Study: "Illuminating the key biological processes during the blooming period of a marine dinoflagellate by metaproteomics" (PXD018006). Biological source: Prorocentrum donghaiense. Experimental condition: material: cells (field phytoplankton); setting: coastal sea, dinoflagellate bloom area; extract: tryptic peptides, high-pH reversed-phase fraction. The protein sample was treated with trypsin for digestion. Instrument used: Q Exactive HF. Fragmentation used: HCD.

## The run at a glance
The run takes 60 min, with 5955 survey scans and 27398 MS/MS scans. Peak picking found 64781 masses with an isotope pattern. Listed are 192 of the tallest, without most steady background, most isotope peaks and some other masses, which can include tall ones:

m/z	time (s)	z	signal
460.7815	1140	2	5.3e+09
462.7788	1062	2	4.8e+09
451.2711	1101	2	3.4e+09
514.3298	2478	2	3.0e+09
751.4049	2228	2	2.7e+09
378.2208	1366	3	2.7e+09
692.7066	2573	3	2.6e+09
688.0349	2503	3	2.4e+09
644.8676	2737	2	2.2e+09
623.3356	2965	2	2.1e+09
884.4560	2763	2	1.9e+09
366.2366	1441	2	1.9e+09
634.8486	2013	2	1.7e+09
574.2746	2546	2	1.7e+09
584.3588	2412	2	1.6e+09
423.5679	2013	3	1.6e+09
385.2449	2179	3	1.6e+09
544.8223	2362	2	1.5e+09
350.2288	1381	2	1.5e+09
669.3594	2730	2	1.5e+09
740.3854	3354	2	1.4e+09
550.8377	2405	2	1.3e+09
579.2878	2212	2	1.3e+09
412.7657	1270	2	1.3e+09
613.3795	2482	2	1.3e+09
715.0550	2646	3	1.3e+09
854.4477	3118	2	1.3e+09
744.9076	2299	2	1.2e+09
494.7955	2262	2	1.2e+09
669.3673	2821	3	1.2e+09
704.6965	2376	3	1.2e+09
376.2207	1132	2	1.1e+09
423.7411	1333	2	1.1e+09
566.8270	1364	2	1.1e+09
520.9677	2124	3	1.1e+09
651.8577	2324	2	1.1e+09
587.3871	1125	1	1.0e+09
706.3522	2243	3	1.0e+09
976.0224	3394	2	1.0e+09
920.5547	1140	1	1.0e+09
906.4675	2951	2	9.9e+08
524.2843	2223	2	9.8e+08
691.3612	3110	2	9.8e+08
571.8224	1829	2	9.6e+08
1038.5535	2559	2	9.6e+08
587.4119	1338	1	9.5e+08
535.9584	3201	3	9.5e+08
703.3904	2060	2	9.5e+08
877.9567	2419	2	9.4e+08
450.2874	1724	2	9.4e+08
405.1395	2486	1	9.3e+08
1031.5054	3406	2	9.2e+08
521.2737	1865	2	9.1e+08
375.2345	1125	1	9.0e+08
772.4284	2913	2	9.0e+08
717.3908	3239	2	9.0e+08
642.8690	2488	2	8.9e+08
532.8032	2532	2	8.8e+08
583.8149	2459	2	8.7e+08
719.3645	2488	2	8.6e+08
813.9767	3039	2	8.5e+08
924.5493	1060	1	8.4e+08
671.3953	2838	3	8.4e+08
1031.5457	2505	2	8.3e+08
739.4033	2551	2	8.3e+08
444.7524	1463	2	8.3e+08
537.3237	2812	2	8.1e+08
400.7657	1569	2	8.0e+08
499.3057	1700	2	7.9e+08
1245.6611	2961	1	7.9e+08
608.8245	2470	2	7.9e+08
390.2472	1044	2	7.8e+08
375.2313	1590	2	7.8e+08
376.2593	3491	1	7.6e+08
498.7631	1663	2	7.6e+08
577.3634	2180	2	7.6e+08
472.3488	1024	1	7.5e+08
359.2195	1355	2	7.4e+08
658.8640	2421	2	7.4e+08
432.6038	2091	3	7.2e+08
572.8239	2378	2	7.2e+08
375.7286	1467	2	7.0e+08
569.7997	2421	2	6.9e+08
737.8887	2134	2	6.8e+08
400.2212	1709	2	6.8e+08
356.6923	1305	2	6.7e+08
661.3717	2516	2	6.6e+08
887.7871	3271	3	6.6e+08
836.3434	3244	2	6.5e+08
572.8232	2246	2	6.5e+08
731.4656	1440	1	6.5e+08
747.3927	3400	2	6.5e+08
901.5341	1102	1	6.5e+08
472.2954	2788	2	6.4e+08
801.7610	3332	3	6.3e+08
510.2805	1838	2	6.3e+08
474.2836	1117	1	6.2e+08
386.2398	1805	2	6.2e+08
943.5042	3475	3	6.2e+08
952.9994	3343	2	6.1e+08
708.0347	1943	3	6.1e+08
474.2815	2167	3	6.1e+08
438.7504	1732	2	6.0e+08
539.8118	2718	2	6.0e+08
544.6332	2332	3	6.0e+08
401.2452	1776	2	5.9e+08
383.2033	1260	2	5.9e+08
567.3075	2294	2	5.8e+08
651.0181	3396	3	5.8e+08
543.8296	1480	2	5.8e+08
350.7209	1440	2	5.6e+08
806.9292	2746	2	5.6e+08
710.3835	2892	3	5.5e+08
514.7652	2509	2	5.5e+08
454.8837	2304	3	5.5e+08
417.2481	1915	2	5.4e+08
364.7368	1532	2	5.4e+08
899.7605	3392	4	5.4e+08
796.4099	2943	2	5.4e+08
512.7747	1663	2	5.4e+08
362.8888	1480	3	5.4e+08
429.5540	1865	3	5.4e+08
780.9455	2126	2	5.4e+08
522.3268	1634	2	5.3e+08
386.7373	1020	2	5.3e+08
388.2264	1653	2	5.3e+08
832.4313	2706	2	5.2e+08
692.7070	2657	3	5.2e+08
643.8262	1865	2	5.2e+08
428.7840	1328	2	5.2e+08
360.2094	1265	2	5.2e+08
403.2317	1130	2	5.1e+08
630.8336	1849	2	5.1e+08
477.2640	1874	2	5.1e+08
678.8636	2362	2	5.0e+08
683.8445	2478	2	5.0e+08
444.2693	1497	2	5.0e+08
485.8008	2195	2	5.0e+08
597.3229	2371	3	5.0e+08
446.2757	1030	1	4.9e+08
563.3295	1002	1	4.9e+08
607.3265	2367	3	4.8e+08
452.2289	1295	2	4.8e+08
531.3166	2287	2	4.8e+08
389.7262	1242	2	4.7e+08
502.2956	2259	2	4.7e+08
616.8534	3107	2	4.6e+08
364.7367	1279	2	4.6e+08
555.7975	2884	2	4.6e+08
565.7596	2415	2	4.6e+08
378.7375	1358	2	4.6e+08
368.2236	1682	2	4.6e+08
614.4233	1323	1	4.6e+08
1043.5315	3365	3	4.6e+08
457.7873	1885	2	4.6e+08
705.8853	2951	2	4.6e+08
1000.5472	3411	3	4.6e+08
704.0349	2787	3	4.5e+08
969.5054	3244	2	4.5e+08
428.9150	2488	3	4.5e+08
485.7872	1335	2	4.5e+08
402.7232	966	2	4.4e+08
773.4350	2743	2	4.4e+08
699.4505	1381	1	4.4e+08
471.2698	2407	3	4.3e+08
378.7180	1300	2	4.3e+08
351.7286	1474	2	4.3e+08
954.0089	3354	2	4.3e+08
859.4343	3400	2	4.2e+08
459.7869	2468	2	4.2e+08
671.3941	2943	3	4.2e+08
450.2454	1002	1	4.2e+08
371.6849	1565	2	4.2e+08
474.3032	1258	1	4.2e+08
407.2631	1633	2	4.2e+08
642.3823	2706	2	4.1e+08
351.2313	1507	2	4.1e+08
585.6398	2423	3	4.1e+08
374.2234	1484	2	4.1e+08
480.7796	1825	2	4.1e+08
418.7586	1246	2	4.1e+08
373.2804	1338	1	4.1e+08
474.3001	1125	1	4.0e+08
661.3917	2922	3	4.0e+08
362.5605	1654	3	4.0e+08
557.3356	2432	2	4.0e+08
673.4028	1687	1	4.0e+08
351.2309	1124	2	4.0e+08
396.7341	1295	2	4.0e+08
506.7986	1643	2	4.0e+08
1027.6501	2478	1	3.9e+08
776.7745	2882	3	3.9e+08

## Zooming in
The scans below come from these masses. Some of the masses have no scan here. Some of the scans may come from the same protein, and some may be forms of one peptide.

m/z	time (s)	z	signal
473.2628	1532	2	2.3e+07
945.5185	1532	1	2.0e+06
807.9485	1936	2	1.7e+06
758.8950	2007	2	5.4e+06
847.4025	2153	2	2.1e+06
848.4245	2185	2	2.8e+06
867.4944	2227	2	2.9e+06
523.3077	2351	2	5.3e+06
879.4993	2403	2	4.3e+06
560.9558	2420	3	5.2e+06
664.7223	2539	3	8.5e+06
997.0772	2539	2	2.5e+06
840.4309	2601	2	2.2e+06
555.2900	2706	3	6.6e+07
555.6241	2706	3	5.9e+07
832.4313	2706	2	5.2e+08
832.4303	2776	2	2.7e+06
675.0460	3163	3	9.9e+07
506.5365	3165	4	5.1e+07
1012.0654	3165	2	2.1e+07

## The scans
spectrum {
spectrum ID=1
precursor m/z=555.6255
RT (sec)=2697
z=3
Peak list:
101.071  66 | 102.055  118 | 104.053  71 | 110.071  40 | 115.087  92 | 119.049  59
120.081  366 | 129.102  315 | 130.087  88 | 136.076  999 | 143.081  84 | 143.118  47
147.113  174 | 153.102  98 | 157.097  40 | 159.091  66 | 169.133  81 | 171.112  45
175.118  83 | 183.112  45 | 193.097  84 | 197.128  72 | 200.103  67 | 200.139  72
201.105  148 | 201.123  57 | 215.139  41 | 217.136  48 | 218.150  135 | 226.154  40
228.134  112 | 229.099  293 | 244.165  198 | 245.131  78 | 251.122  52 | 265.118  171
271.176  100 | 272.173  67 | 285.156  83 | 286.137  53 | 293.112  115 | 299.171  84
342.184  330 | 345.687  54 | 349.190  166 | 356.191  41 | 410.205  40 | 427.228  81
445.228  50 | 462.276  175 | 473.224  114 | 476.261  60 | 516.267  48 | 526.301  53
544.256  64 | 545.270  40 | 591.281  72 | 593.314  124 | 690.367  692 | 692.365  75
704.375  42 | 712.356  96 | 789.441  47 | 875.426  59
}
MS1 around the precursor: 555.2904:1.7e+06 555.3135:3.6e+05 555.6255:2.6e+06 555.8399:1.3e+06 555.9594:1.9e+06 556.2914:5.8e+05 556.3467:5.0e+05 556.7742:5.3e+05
Match: AAGVQVEGYVPMLMAK at M+1 (0.99)
Source protein: Uncharacterized protein (PCOR1329_LOCUS16641, A0ABN9R0V3, Prorocentrum cordatum)
Peak identities:
101.07 → imm. Q
102.06 → imm. E
104.05 → imm. M
115.09 → a2
129.10 → y1-H2O
130.09 → y1-NH3
136.08 → imm. Y
143.08 → b2
147.11 → y1
157.10 → int. GV
169.13 → int. VP-CO
197.13 → int. VP
200.10 → b3
200.14 → y2-H2O
201.11 → int. PM-CO
201.12 → y2-NH3
217.14 → int. ML-CO
218.15 → y2
228.13 → int. VQ
229.10 → int. PM
245.13 → int. ML
271.18 → a4
285.16 → int. GVQ
286.14 → int. VEG
299.17 → b4
342.18 → int. PML
345.69 → y6++
349.19 → y3
356.19 → int. AGVQ
410.21 → b5-NH3
427.23 → b5
462.28 → y4
473.22 → int. PMLM
526.30 → b6
593.31 → y5
690.37 → y6
712.36 → b8
789.44 → y7
875.43 → b9

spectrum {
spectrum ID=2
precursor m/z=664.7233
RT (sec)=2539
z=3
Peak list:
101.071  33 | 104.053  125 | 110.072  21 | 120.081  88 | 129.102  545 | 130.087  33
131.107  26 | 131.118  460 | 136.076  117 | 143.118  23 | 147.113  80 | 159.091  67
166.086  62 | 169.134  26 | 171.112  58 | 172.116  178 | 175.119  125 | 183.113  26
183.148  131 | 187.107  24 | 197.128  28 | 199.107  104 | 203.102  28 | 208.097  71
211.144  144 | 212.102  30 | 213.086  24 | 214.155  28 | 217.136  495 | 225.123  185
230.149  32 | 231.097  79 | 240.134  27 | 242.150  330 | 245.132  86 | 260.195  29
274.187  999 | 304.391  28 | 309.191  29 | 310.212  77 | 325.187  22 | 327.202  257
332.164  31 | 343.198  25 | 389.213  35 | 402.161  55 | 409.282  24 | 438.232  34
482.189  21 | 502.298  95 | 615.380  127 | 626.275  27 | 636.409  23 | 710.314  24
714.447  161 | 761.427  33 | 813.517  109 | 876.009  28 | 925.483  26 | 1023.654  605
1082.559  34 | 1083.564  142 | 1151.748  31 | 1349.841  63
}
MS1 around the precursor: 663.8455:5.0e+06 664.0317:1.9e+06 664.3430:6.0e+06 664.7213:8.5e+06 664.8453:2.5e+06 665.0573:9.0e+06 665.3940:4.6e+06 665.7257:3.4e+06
Match: LQTEGNPTKPLVVILDVR (0.99)
Source protein: Response regulatory domain-containing protein (PCOR1329_LOCUS43836, A0ABN9TZG3, Prorocentrum cordatum)
Peak identities:
101.07 → imm. Q
171.11 → int. PT-CO
175.12 → y1
183.15 → int. PL-CO
199.11 → int. PT
203.10 → int. TE-CO
211.14 → int. PL
212.10 → int. NP
213.09 → int. TE-H2O
214.16 → a2
225.12 → b2-NH3
230.15 → int. TK
231.10 → int. TE
242.15 → b2
274.19 → y2
309.19 → int. PTK-H2O
310.21 → int. PLV
325.19 → b3-H2O
327.20 → int. PTK
343.20 → b3
389.21 → y3
402.16 → int. TEGN
409.28 → int. PLVV
502.30 → y4
615.38 → y5
626.28 → b6-NH3
636.41 → int. PTKPLV
714.45 → y6
813.52 → y7
876.01 → y16++
1023.65 → y9
1151.75 → y10
1349.84 → y12

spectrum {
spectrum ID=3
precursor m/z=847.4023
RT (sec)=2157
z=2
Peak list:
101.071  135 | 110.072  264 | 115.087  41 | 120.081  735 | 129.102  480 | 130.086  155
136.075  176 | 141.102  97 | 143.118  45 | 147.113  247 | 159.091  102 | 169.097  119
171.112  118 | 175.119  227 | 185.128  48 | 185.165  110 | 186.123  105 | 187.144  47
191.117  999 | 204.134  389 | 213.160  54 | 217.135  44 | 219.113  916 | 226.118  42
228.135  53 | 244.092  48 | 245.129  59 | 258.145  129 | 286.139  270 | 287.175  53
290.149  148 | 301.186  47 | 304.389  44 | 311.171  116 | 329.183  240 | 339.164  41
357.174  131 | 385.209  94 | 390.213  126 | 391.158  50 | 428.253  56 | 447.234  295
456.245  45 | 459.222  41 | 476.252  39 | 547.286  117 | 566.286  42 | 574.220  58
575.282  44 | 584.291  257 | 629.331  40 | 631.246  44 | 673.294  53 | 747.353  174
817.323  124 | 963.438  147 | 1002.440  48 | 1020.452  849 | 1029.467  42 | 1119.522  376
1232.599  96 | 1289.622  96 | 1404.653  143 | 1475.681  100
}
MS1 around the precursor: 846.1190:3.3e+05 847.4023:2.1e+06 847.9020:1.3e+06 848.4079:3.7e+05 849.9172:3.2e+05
Match: AFADGLVGSEYHGWGK (0.99)
Source protein: Chlorophyll a-b binding protein, chloroplastic (PCOR1329_LOCUS26622, A0ABN9S5I1, Prorocentrum cordatum)
Peak identities:
110.07 → imm. H
120.08 → imm. F
129.10 → y1-H2O
130.09 → y1-NH3
136.08 → imm. Y
143.12 → int. GL-CO
147.11 → y1
159.09 → imm. W
171.11 → int. GL
185.17 → int. LV-CO
186.12 → y2-H2O
191.12 → a2
204.13 → y2
213.16 → int. LV
219.11 → b2
244.09 → int. ADG
286.14 → int. DGL
290.15 → b3
357.17 → int. ADGL
385.21 → int. DGLV
390.21 → y3
391.16 → int. FADG
447.23 → y4
547.29 → a6
575.28 → b6
584.29 → y5
747.35 → y6
963.44 → y8
1002.44 → y9-H2O
1020.45 → y9
1119.52 → y10
1232.60 → y11
1289.62 → y12
1404.65 → y13
1475.68 → y14

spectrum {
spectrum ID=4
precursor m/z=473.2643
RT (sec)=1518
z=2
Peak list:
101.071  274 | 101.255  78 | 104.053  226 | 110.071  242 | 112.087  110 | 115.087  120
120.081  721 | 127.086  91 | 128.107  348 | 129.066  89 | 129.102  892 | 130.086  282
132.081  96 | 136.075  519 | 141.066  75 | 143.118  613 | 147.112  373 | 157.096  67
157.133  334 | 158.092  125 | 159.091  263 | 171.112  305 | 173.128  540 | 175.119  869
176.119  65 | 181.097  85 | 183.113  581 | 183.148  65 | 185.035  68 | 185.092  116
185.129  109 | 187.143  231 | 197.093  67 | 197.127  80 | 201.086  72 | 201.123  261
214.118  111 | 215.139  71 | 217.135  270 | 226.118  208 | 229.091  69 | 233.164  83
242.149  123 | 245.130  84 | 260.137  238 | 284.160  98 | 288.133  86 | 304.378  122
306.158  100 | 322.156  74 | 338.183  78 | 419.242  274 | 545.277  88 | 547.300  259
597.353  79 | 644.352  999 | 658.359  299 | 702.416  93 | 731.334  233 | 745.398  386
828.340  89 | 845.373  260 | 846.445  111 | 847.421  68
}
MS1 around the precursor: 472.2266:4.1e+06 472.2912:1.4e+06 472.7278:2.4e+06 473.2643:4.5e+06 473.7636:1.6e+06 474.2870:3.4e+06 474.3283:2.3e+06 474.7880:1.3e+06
Match: VTTPQLMR (0.99)
Source protein: Calmodulin (PCOR1329_LOCUS58087, A0ABN9VKB1, Prorocentrum cordatum)
Peak identities:
101.07 → imm. Q
104.05 → imm. M
112.09 → imm. R-NH3
158.09 → y1-NH3
173.13 → a2
175.12 → y1
183.11 → b2-H2O
201.12 → b2
284.16 → b3-H2O
306.16 → y2
419.24 → y3
547.30 → y4
644.35 → y5
745.40 → y6
846.45 → y7

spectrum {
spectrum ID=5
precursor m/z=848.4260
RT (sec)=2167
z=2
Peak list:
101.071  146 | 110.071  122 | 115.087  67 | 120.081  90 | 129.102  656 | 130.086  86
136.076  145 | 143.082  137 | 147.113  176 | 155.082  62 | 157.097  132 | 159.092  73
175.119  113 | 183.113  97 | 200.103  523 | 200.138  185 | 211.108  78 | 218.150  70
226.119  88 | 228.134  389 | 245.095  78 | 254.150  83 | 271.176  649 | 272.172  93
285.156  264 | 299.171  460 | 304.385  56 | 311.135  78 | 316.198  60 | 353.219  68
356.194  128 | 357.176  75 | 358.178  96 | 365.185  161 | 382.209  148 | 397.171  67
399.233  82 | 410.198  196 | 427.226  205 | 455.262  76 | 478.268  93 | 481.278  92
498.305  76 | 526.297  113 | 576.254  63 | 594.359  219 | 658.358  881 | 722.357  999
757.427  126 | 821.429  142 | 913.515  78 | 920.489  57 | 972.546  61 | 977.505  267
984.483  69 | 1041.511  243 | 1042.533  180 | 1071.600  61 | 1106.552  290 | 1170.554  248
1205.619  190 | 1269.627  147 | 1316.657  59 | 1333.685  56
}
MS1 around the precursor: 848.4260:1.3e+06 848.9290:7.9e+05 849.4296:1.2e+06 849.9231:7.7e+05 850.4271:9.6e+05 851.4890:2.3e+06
Match: AAGVQVEGYVPM[Oxidation]LM[Oxidation]AK (0.99)
Source protein: Uncharacterized protein (PCOR1329_LOCUS16641, A0ABN9R0V3, Prorocentrum cordatum)
Peak identities:
101.07 → imm. Q
115.09 → a2
129.10 → y1-H2O
130.09 → y1-NH3
136.08 → imm. Y
143.08 → b2
147.11 → y1
200.10 → b3
200.14 → y2-H2O
218.15 → y2
228.13 → int. AGV
271.18 → a4
285.16 → int. GVQ
299.17 → b4
356.19 → int. AGVQ
357.18 → int. QVE
358.18 → int. PM[Oxidation]L
365.19 → y3
399.23 → a5
410.20 → b5-NH3
427.23 → b5
478.27 → y4
498.31 → a6
526.30 → b6
576.25 → int. PM[Oxidation]LM[Oxidation]A
658.36 → y6-CH4SO
722.36 → y6
757.43 → y7-CH4SO
821.43 → y7
920.49 → y8-CH4SO
977.51 → y9-CH4SO
984.48 → y8
1041.51 → y9
1106.55 → y10-CH4SO
1170.55 → y10
1205.62 → y11-CH4SO
1269.63 → y11
1333.69 → y12-CH4SO

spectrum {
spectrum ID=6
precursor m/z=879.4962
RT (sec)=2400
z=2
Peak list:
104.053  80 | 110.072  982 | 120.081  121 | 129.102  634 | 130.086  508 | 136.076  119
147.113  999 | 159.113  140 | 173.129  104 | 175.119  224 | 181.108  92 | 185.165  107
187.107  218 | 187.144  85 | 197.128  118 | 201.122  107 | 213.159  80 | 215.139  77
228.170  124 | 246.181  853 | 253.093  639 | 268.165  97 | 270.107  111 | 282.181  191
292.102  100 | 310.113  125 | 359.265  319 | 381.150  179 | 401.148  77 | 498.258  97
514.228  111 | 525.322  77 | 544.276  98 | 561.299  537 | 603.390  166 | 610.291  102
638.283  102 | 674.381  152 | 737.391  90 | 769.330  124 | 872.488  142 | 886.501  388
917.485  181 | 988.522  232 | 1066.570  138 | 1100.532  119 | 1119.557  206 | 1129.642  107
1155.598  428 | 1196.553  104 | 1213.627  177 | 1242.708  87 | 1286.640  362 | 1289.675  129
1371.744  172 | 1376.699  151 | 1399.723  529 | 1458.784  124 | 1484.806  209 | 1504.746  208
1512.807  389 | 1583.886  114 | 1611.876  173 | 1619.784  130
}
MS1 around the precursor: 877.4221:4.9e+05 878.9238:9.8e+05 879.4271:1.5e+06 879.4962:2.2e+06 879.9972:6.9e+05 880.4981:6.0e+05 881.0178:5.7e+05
Match: not identified

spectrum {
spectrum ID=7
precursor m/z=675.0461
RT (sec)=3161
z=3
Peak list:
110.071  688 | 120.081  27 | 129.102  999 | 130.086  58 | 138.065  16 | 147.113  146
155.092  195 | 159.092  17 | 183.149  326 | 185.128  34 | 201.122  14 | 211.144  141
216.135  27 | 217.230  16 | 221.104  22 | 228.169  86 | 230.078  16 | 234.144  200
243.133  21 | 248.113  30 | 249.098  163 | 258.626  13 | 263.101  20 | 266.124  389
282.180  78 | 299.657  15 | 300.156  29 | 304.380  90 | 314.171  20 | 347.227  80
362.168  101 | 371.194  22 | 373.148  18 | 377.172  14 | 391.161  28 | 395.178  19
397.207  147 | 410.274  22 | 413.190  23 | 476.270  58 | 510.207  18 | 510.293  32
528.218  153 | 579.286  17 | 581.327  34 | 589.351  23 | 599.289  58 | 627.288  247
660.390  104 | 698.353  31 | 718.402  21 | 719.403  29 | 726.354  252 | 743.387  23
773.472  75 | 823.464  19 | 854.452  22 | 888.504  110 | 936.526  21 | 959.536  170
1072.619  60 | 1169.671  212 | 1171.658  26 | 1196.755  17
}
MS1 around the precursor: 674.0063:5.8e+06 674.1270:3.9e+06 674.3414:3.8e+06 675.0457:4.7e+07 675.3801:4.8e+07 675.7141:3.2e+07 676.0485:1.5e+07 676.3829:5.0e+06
Match: HQFDVVKPLADIALELSK (0.99)
Source protein: PABC domain-containing protein (PCOR1329_LOCUS44584, A0ABN9U2D2, Prorocentrum cordatum)
Peak identities:
110.07 → imm. H
120.08 → imm. F
129.10 → y1-H2O
130.09 → y1-NH3
147.11 → y1
183.15 → int. PL-CO
185.13 → int. LA
201.12 → int. LS
211.14 → int. PL
216.14 → y2-H2O
228.17 → int. VK
234.14 → y2
243.13 → int. LE
248.11 → b2-H2O
249.10 → b2-NH3
263.10 → int. FD
266.12 → b2
282.18 → int. PLA
300.16 → int. LAD
314.17 → int. DVV
347.23 → y3
362.17 → int. FDV
391.16 → int. QFD
395.18 → b3-H2O
397.21 → int. PLAD
410.27 → int. KPLA
413.19 → b3
476.27 → y4
510.21 → b4-H2O
510.29 → int. PLADI
528.22 → b4
581.33 → int. PLADIA
589.35 → y5
599.29 → a5
627.29 → b5
660.39 → y6
726.35 → b6
773.47 → y7
854.45 → b7
888.50 → y8
959.54 → y9
1072.62 → y10
1169.67 → y11

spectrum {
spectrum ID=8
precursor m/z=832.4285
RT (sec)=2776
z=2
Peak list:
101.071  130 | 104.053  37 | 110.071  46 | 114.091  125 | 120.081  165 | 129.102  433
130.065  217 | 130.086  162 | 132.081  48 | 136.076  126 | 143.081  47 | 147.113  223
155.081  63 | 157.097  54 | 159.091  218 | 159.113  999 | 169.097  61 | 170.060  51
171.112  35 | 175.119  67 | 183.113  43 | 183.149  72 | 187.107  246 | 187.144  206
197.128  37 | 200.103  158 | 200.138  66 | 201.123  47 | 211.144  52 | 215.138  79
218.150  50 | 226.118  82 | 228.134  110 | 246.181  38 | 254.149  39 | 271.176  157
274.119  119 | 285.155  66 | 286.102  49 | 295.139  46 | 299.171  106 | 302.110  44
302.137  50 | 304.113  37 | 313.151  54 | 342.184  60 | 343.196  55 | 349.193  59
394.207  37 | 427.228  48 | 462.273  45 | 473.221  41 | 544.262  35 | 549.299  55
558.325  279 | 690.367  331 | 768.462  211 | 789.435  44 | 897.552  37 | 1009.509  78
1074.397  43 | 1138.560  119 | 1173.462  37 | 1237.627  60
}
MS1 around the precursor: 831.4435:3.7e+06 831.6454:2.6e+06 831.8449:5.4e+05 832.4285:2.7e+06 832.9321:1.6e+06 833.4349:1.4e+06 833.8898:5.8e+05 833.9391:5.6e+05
Compared with scan 5, the neutral mass is about 32.00 Da lighter. The peaks in common include that scan's b2, b3, b4, b5, y1 and y2. Shifted by that mass: scan 5's y6 to 690.37, y7 to 789.44, y10 to 1138.56, y11 to 1237.63.
Match: AAGVQVEGYVPMLMAK (0.99)
Source protein: Uncharacterized protein (PCOR1329_LOCUS16641, A0ABN9R0V3, Prorocentrum cordatum)
Peak identities:
101.07 → imm. Q
104.05 → imm. M
129.10 → y1-H2O
130.09 → y1-NH3
136.08 → imm. Y
143.08 → b2
147.11 → y1
200.10 → b3
200.14 → y2-H2O
201.12 → y2-NH3
218.15 → y2
228.13 → int. AGV
271.18 → a4
285.16 → int. GVQ
299.17 → b4
342.18 → int. PML
349.19 → y3
427.23 → b5
462.27 → y4
473.22 → int. PMLM
544.26 → int. PMLMA
690.37 → y6
789.44 → y7
1138.56 → y10
1237.63 → y11

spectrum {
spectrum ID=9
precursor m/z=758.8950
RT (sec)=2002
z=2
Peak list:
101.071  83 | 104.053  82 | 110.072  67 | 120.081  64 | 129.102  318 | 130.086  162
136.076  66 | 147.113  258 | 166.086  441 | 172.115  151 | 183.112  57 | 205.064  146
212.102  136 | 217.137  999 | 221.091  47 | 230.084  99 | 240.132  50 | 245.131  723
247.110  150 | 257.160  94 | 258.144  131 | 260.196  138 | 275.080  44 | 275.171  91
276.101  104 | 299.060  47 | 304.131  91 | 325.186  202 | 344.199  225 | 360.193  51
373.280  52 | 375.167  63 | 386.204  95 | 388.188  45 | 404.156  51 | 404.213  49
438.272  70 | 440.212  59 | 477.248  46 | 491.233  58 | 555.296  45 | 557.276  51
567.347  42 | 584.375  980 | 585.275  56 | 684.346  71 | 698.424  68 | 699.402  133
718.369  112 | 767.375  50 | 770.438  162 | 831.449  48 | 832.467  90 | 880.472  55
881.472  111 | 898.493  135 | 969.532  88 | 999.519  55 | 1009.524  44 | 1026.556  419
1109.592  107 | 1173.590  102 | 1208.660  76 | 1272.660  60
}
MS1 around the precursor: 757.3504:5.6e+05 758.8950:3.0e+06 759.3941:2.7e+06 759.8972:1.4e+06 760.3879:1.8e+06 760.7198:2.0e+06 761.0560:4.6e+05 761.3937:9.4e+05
Match: MIVM[Oxidation]GAQADPNLLK (0.75)
Peak identities:
101.07 → imm. Q
104.05 → imm. M
129.10 → y1-H2O
130.09 → y1-NH3
147.11 → y1
205.06 → int. M[Oxidation]G
212.10 → int. PN
217.14 → a2
245.13 → b2
247.11 → int. VM[Oxidation]
260.20 → y2
276.10 → int. M[Oxidation]GA
304.13 → int. VM[Oxidation]G
325.19 → int. PNL
344.20 → b3
360.19 → int. IVM[Oxidation]
373.28 → y3
375.17 → int. VM[Oxidation]GA
404.16 → int. M[Oxidation]GAQ
438.27 → int. PNLL
440.21 → int. DPNL
491.23 → b4
555.30 → b6-CH4SO
567.35 → y5-NH3
584.38 → y5
699.40 → y6
770.44 → y7
881.47 → y8-NH3
898.49 → y8
969.53 → y9
1009.52 → y10-NH3
1026.56 → y10
1109.59 → y11-CH4SO
1173.59 → y11
1208.66 → y12-CH4SO
1272.66 → y12

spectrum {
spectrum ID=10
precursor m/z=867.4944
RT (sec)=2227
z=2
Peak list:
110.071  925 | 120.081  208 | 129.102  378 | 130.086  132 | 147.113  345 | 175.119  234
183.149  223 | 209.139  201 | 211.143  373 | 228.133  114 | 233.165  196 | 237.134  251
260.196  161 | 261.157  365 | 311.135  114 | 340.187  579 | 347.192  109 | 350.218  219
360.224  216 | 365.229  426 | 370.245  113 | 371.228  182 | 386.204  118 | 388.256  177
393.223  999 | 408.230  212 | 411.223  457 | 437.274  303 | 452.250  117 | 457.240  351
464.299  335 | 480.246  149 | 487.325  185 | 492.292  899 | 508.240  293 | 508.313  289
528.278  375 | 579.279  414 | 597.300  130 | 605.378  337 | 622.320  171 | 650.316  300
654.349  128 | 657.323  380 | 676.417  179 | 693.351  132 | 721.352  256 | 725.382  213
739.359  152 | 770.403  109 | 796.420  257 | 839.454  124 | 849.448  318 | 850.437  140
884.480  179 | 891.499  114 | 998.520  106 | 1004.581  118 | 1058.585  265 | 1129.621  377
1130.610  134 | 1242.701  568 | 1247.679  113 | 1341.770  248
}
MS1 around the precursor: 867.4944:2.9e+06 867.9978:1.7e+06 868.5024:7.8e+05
Match: AVLHAIASQLNEVQIK (0.75)
Peak identities:
110.07 → imm. H
129.10 → y1-H2O
130.09 → y1-NH3
147.11 → y1
260.20 → y2
350.22 → int. VLH
370.25 → y3-H2O
371.23 → y3-NH3
388.26 → y3
393.22 → int. HAIA
464.30 → a5
487.33 → y4
492.29 → b5
605.38 → b6
676.42 → b7
891.50 → b9
1004.58 → b10
1058.59 → y9
1129.62 → y10
1242.70 → y11
1247.68 → b12

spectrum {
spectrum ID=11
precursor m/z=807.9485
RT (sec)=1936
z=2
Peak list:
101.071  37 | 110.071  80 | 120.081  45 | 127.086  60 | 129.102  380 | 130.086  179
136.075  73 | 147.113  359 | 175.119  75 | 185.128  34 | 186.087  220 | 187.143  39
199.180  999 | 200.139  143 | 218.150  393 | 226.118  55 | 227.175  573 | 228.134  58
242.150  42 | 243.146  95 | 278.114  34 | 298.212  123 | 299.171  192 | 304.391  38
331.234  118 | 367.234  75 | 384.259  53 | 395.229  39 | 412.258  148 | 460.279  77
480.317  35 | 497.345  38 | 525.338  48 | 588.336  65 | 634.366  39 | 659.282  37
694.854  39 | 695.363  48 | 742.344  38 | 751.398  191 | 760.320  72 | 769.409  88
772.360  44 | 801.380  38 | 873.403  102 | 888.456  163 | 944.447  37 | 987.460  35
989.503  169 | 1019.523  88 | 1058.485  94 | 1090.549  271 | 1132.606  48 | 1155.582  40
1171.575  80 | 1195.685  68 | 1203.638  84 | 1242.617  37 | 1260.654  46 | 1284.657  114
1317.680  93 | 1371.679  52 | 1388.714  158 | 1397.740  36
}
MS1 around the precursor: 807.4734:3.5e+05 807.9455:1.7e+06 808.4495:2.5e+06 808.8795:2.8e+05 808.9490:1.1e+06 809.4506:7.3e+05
Match: not identified

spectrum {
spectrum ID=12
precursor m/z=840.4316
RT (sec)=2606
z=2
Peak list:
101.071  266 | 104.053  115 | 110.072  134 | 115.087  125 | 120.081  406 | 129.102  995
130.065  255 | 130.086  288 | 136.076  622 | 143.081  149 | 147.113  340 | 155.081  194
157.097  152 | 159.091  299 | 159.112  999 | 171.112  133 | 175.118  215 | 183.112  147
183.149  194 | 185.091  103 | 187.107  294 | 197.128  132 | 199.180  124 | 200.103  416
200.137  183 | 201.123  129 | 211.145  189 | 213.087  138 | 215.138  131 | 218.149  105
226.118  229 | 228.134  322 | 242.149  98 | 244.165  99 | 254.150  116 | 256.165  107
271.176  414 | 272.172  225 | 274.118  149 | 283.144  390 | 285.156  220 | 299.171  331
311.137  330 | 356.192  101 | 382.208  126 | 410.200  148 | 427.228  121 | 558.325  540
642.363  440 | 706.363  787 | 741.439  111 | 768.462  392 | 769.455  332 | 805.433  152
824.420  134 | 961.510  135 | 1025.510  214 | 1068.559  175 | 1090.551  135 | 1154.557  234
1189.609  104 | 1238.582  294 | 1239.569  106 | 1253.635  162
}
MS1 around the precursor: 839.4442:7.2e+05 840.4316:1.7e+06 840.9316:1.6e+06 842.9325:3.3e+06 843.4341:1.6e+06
Relative to scan 5, the neutral mass is about 15.99 Da lighter. Shared peaks include that scan's b2, b3, b4, b5, y1 and y2. Shifted by that mass: that scan's y6 to 706.36, y7 to 805.43, y9 to 1025.51, y10 to 1154.56, y11 to 1253.64.
Match: AAGVQVEGYVPM[Oxidation]LMAK (0.60) / AAGVQVEGYVPMLM[Oxidation]AK (0.40)
The doubt is over which residue is modified.
Source protein: Uncharacterized protein (PCOR1329_LOCUS16641, A0ABN9R0V3, Prorocentrum cordatum)
Peak identities under the best match:
101.07 → imm. Q
104.05 → imm. M
115.09 → a2
129.10 → y1-H2O
130.09 → y1-NH3
136.08 → imm. Y
143.08 → b2
147.11 → y1
200.10 → b3
200.14 → y2-H2O
201.12 → y2-NH3
218.15 → y2
228.13 → int. AGV
271.18 → a4
285.16 → int. GVQ
299.17 → b4
356.19 → int. AGVQ
410.20 → b5-NH3
427.23 → b5
642.36 → y6-CH4SO
706.36 → y6
805.43 → y7
961.51 → y9-CH4SO
1025.51 → y9
1090.55 → y10-CH4SO
1154.56 → y10
1253.64 → y11

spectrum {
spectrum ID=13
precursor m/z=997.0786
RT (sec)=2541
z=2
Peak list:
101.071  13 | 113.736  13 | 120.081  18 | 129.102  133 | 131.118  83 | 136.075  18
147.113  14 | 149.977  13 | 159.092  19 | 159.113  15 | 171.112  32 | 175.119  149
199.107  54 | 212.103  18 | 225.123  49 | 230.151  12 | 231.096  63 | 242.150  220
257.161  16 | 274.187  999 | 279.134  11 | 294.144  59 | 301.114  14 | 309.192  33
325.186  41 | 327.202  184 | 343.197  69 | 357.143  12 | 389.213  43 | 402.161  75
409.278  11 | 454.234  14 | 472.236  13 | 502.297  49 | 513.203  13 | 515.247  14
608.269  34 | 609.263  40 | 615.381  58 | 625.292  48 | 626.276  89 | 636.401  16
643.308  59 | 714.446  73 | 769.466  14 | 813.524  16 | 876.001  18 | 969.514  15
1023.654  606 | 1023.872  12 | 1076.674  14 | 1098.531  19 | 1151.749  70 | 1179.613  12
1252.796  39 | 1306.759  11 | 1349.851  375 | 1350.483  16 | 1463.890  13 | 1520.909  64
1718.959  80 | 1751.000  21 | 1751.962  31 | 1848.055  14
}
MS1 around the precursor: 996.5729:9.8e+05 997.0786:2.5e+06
Match: LQTEGNPTKPLVVILDVR at M+1 (0.99)
Source protein: Response regulatory domain-containing protein (PCOR1329_LOCUS43836, A0ABN9TZG3, Prorocentrum cordatum)
Peak identities:
101.07 → imm. Q
171.11 → int. PT-CO
175.12 → y1
199.11 → int. PT
212.10 → int. NP
225.12 → b2-NH3
230.15 → int. TK
231.10 → int. TE
242.15 → b2
257.16 → y2-NH3
274.19 → y2
301.11 → int. EGN
309.19 → int. PTK-H2O
325.19 → b3-H2O
327.20 → int. PTK
343.20 → b3
389.21 → y3
402.16 → int. TEGN
409.28 → int. PLVV
454.23 → b4-H2O
472.24 → b4
502.30 → y4
615.38 → y5
625.29 → b6-H2O
626.28 → b6-NH3
643.31 → b6
714.45 → y6
813.52 → y7
876.00 → y16++
1023.65 → y9
1151.75 → y10
1252.80 → y11
1349.85 → y12
1463.89 → y13
1520.91 → y14
1718.96 → b16
1751.00 → y16

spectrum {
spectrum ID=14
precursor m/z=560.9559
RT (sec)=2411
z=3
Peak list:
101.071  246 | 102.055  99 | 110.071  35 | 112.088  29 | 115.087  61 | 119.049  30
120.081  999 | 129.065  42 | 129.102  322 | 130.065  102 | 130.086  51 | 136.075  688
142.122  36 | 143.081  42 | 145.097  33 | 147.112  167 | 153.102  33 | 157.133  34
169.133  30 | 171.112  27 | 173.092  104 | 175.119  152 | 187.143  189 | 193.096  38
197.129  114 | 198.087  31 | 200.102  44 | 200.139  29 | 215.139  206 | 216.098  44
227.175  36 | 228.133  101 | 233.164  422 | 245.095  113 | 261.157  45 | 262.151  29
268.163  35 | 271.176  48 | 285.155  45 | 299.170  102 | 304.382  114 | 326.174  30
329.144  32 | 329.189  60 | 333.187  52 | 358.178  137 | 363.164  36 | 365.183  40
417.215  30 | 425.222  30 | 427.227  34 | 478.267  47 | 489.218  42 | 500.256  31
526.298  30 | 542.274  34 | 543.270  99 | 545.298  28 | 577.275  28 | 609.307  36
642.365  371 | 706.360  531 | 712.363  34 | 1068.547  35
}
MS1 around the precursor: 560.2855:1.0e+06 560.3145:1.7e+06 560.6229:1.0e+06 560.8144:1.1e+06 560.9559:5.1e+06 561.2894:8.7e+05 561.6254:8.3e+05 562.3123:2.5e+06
Match: AAGVQVEGYVPMLM[Oxidation]AK at M+1 (0.99)
Source protein: Uncharacterized protein (PCOR1329_LOCUS16641, A0ABN9R0V3, Prorocentrum cordatum)
Peak identities:
101.07 → imm. Q
102.06 → imm. E
115.09 → a2
129.10 → y1-H2O
130.09 → y1-NH3
136.08 → imm. Y
143.08 → b2
147.11 → y1
200.10 → b3
200.14 → y2-H2O
228.13 → int. AGV
271.18 → a4
285.16 → int. GVQ
299.17 → b4
365.18 → y3
427.23 → b5
478.27 → y4
489.22 → int. PMLM[Oxidation]
526.30 → b6
609.31 → y5
642.37 → y6-CH4SO
706.36 → y6
712.36 → b8

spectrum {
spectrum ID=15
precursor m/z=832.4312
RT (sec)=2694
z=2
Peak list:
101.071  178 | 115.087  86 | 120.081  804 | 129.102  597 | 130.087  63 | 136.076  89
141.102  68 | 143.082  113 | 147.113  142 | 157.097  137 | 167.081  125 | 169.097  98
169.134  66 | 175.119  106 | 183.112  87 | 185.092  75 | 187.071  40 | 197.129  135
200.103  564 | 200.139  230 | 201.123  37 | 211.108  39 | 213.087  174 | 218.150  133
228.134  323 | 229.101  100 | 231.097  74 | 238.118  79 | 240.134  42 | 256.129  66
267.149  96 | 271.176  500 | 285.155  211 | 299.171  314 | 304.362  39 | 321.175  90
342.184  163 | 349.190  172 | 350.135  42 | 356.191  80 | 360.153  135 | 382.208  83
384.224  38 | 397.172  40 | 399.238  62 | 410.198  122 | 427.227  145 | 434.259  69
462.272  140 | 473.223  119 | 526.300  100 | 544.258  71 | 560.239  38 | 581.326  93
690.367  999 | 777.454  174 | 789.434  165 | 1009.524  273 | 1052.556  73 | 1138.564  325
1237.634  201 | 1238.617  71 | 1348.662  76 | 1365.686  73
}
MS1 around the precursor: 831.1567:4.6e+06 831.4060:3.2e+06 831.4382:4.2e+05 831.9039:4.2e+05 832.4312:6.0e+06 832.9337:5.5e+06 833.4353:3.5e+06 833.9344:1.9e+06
The same precursor as scan 8. The peaks in common include that scan's y1, y2, y3, y4, y6, y7, y10 and y11.
Match: AAGVQVEGYVPMLMAK (0.99)
Source protein: Uncharacterized protein (PCOR1329_LOCUS16641, A0ABN9R0V3, Prorocentrum cordatum)
Peak identities:
101.07 → imm. Q
115.09 → a2
129.10 → y1-H2O
130.09 → y1-NH3
136.08 → imm. Y
143.08 → b2
147.11 → y1
157.10 → int. GV
169.13 → int. VP-CO
187.07 → int. EG
197.13 → int. VP
200.10 → b3
200.14 → y2-H2O
201.12 → y2-NH3
218.15 → y2
228.13 → int. VQ
229.10 → int. PM
271.18 → a4
285.16 → int. GVQ
299.17 → b4
342.18 → int. PML
349.19 → y3
350.14 → int. EGY
356.19 → int. AGVQ
384.22 → int. GVQV
399.24 → a5
410.20 → b5-NH3
427.23 → b5
462.27 → y4
473.22 → int. PMLM
526.30 → b6
544.26 → int. PMLMA
690.37 → y6
789.43 → y7
1009.52 → y9
1138.56 → y10
1237.63 → y11
1348.66 → y12-NH3
1365.69 → y12

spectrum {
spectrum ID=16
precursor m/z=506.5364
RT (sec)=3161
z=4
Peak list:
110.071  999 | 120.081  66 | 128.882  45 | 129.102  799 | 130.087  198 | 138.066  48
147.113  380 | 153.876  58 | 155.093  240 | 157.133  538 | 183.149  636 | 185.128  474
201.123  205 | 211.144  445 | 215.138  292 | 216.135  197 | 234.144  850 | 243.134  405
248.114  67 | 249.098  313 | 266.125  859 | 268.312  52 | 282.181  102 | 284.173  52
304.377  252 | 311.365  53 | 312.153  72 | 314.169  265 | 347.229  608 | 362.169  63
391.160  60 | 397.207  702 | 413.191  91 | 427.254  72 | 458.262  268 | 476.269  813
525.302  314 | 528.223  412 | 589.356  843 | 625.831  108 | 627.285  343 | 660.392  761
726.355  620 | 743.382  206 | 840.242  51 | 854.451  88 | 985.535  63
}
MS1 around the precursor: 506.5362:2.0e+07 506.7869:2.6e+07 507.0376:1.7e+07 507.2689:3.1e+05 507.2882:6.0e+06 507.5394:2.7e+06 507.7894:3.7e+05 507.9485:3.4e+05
Same neutral mass as scan 7, in a different charge state and at about the same time. The peaks in common include scan 7's b6, b7, y1, y2, y3, y4, y5 and y6.
Match: HQFDVVKPLADIALELSK (0.99)
Source protein: PABC domain-containing protein (PCOR1329_LOCUS44584, A0ABN9U2D2, Prorocentrum cordatum)
Peak identities:
110.07 → imm. H
120.08 → imm. F
129.10 → y1-H2O
130.09 → y1-NH3
147.11 → y1
157.13 → int. LA-CO
183.15 → int. PL-CO
185.13 → int. LA
201.12 → int. LS
211.14 → int. PL
215.14 → int. LE-CO
216.14 → y2-H2O
234.14 → y2
243.13 → int. LE
248.11 → b2-H2O
249.10 → b2-NH3
266.13 → b2
282.18 → int. PLA
314.17 → int. DVV
347.23 → y3
362.17 → int. FDV
391.16 → int. QFD
397.21 → int. PLAD
413.19 → b3
427.25 → int. IALE
458.26 → y4-H2O
476.27 → y4
528.22 → b4
589.36 → y5
625.83 → b11++
627.29 → b5
660.39 → y6
726.36 → b6
854.45 → b7

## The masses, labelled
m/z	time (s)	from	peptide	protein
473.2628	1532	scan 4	VTTPQLMR	Calmodulin (A0ABN9VKB1)
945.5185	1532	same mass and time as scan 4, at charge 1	VTTPQLMR	Calmodulin (A0ABN9VKB1)
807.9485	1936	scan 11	no label	-
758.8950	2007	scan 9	MIVM[Oxidation]GAQADPNLLK (uncertain)	-
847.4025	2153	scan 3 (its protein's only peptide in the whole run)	AFADGLVGSEYHGWGK	Chlorophyll a-b binding protein, chloroplastic (A0ABN9S5I1) (rests on one peptide)
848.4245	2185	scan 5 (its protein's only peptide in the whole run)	AAGVQVEGYVPM[Oxidation]LM[Oxidation]AK	Uncharacterized protein (A0ABN9R0V3) (rests on one peptide)
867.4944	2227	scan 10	AVLHAIASQLNEVQIK (uncertain)	-
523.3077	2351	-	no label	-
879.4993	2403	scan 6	no label	-
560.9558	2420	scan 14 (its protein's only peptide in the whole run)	AAGVQVEGYVPMLM[Oxidation]AK at M+1	Uncharacterized protein (A0ABN9R0V3) (rests on one peptide)
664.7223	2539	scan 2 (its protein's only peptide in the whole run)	LQTEGNPTKPLVVILDVR	Response regulatory domain-containing protein (A0ABN9TZG3) (rests on one peptide)
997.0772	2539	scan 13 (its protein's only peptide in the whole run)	LQTEGNPTKPLVVILDVR at M+1	Response regulatory domain-containing protein (A0ABN9TZG3) (rests on one peptide)
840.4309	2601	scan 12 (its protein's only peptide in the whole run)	AAGVQVEGYVPM[Oxidation]LMAK (site uncertain)	Uncharacterized protein (A0ABN9R0V3) (rests on one peptide)
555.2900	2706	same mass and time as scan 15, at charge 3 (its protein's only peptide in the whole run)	AAGVQVEGYVPMLMAK	Uncharacterized protein (A0ABN9R0V3) (rests on one peptide)
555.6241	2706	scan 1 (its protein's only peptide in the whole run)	AAGVQVEGYVPMLMAK at M+1	Uncharacterized protein (A0ABN9R0V3) (rests on one peptide)
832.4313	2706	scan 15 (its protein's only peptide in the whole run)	AAGVQVEGYVPMLMAK	Uncharacterized protein (A0ABN9R0V3) (rests on one peptide)
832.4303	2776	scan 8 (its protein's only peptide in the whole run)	AAGVQVEGYVPMLMAK	Uncharacterized protein (A0ABN9R0V3) (rests on one peptide)
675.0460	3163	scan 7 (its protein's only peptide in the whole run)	HQFDVVKPLADIALELSK	PABC domain-containing protein (A0ABN9U2D2) (rests on one peptide)
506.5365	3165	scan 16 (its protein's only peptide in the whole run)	HQFDVVKPLADIALELSK	PABC domain-containing protein (A0ABN9U2D2) (rests on one peptide)
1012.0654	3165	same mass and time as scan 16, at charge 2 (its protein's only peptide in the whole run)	HQFDVVKPLADIALELSK	PABC domain-containing protein (A0ABN9U2D2) (rests on one peptide)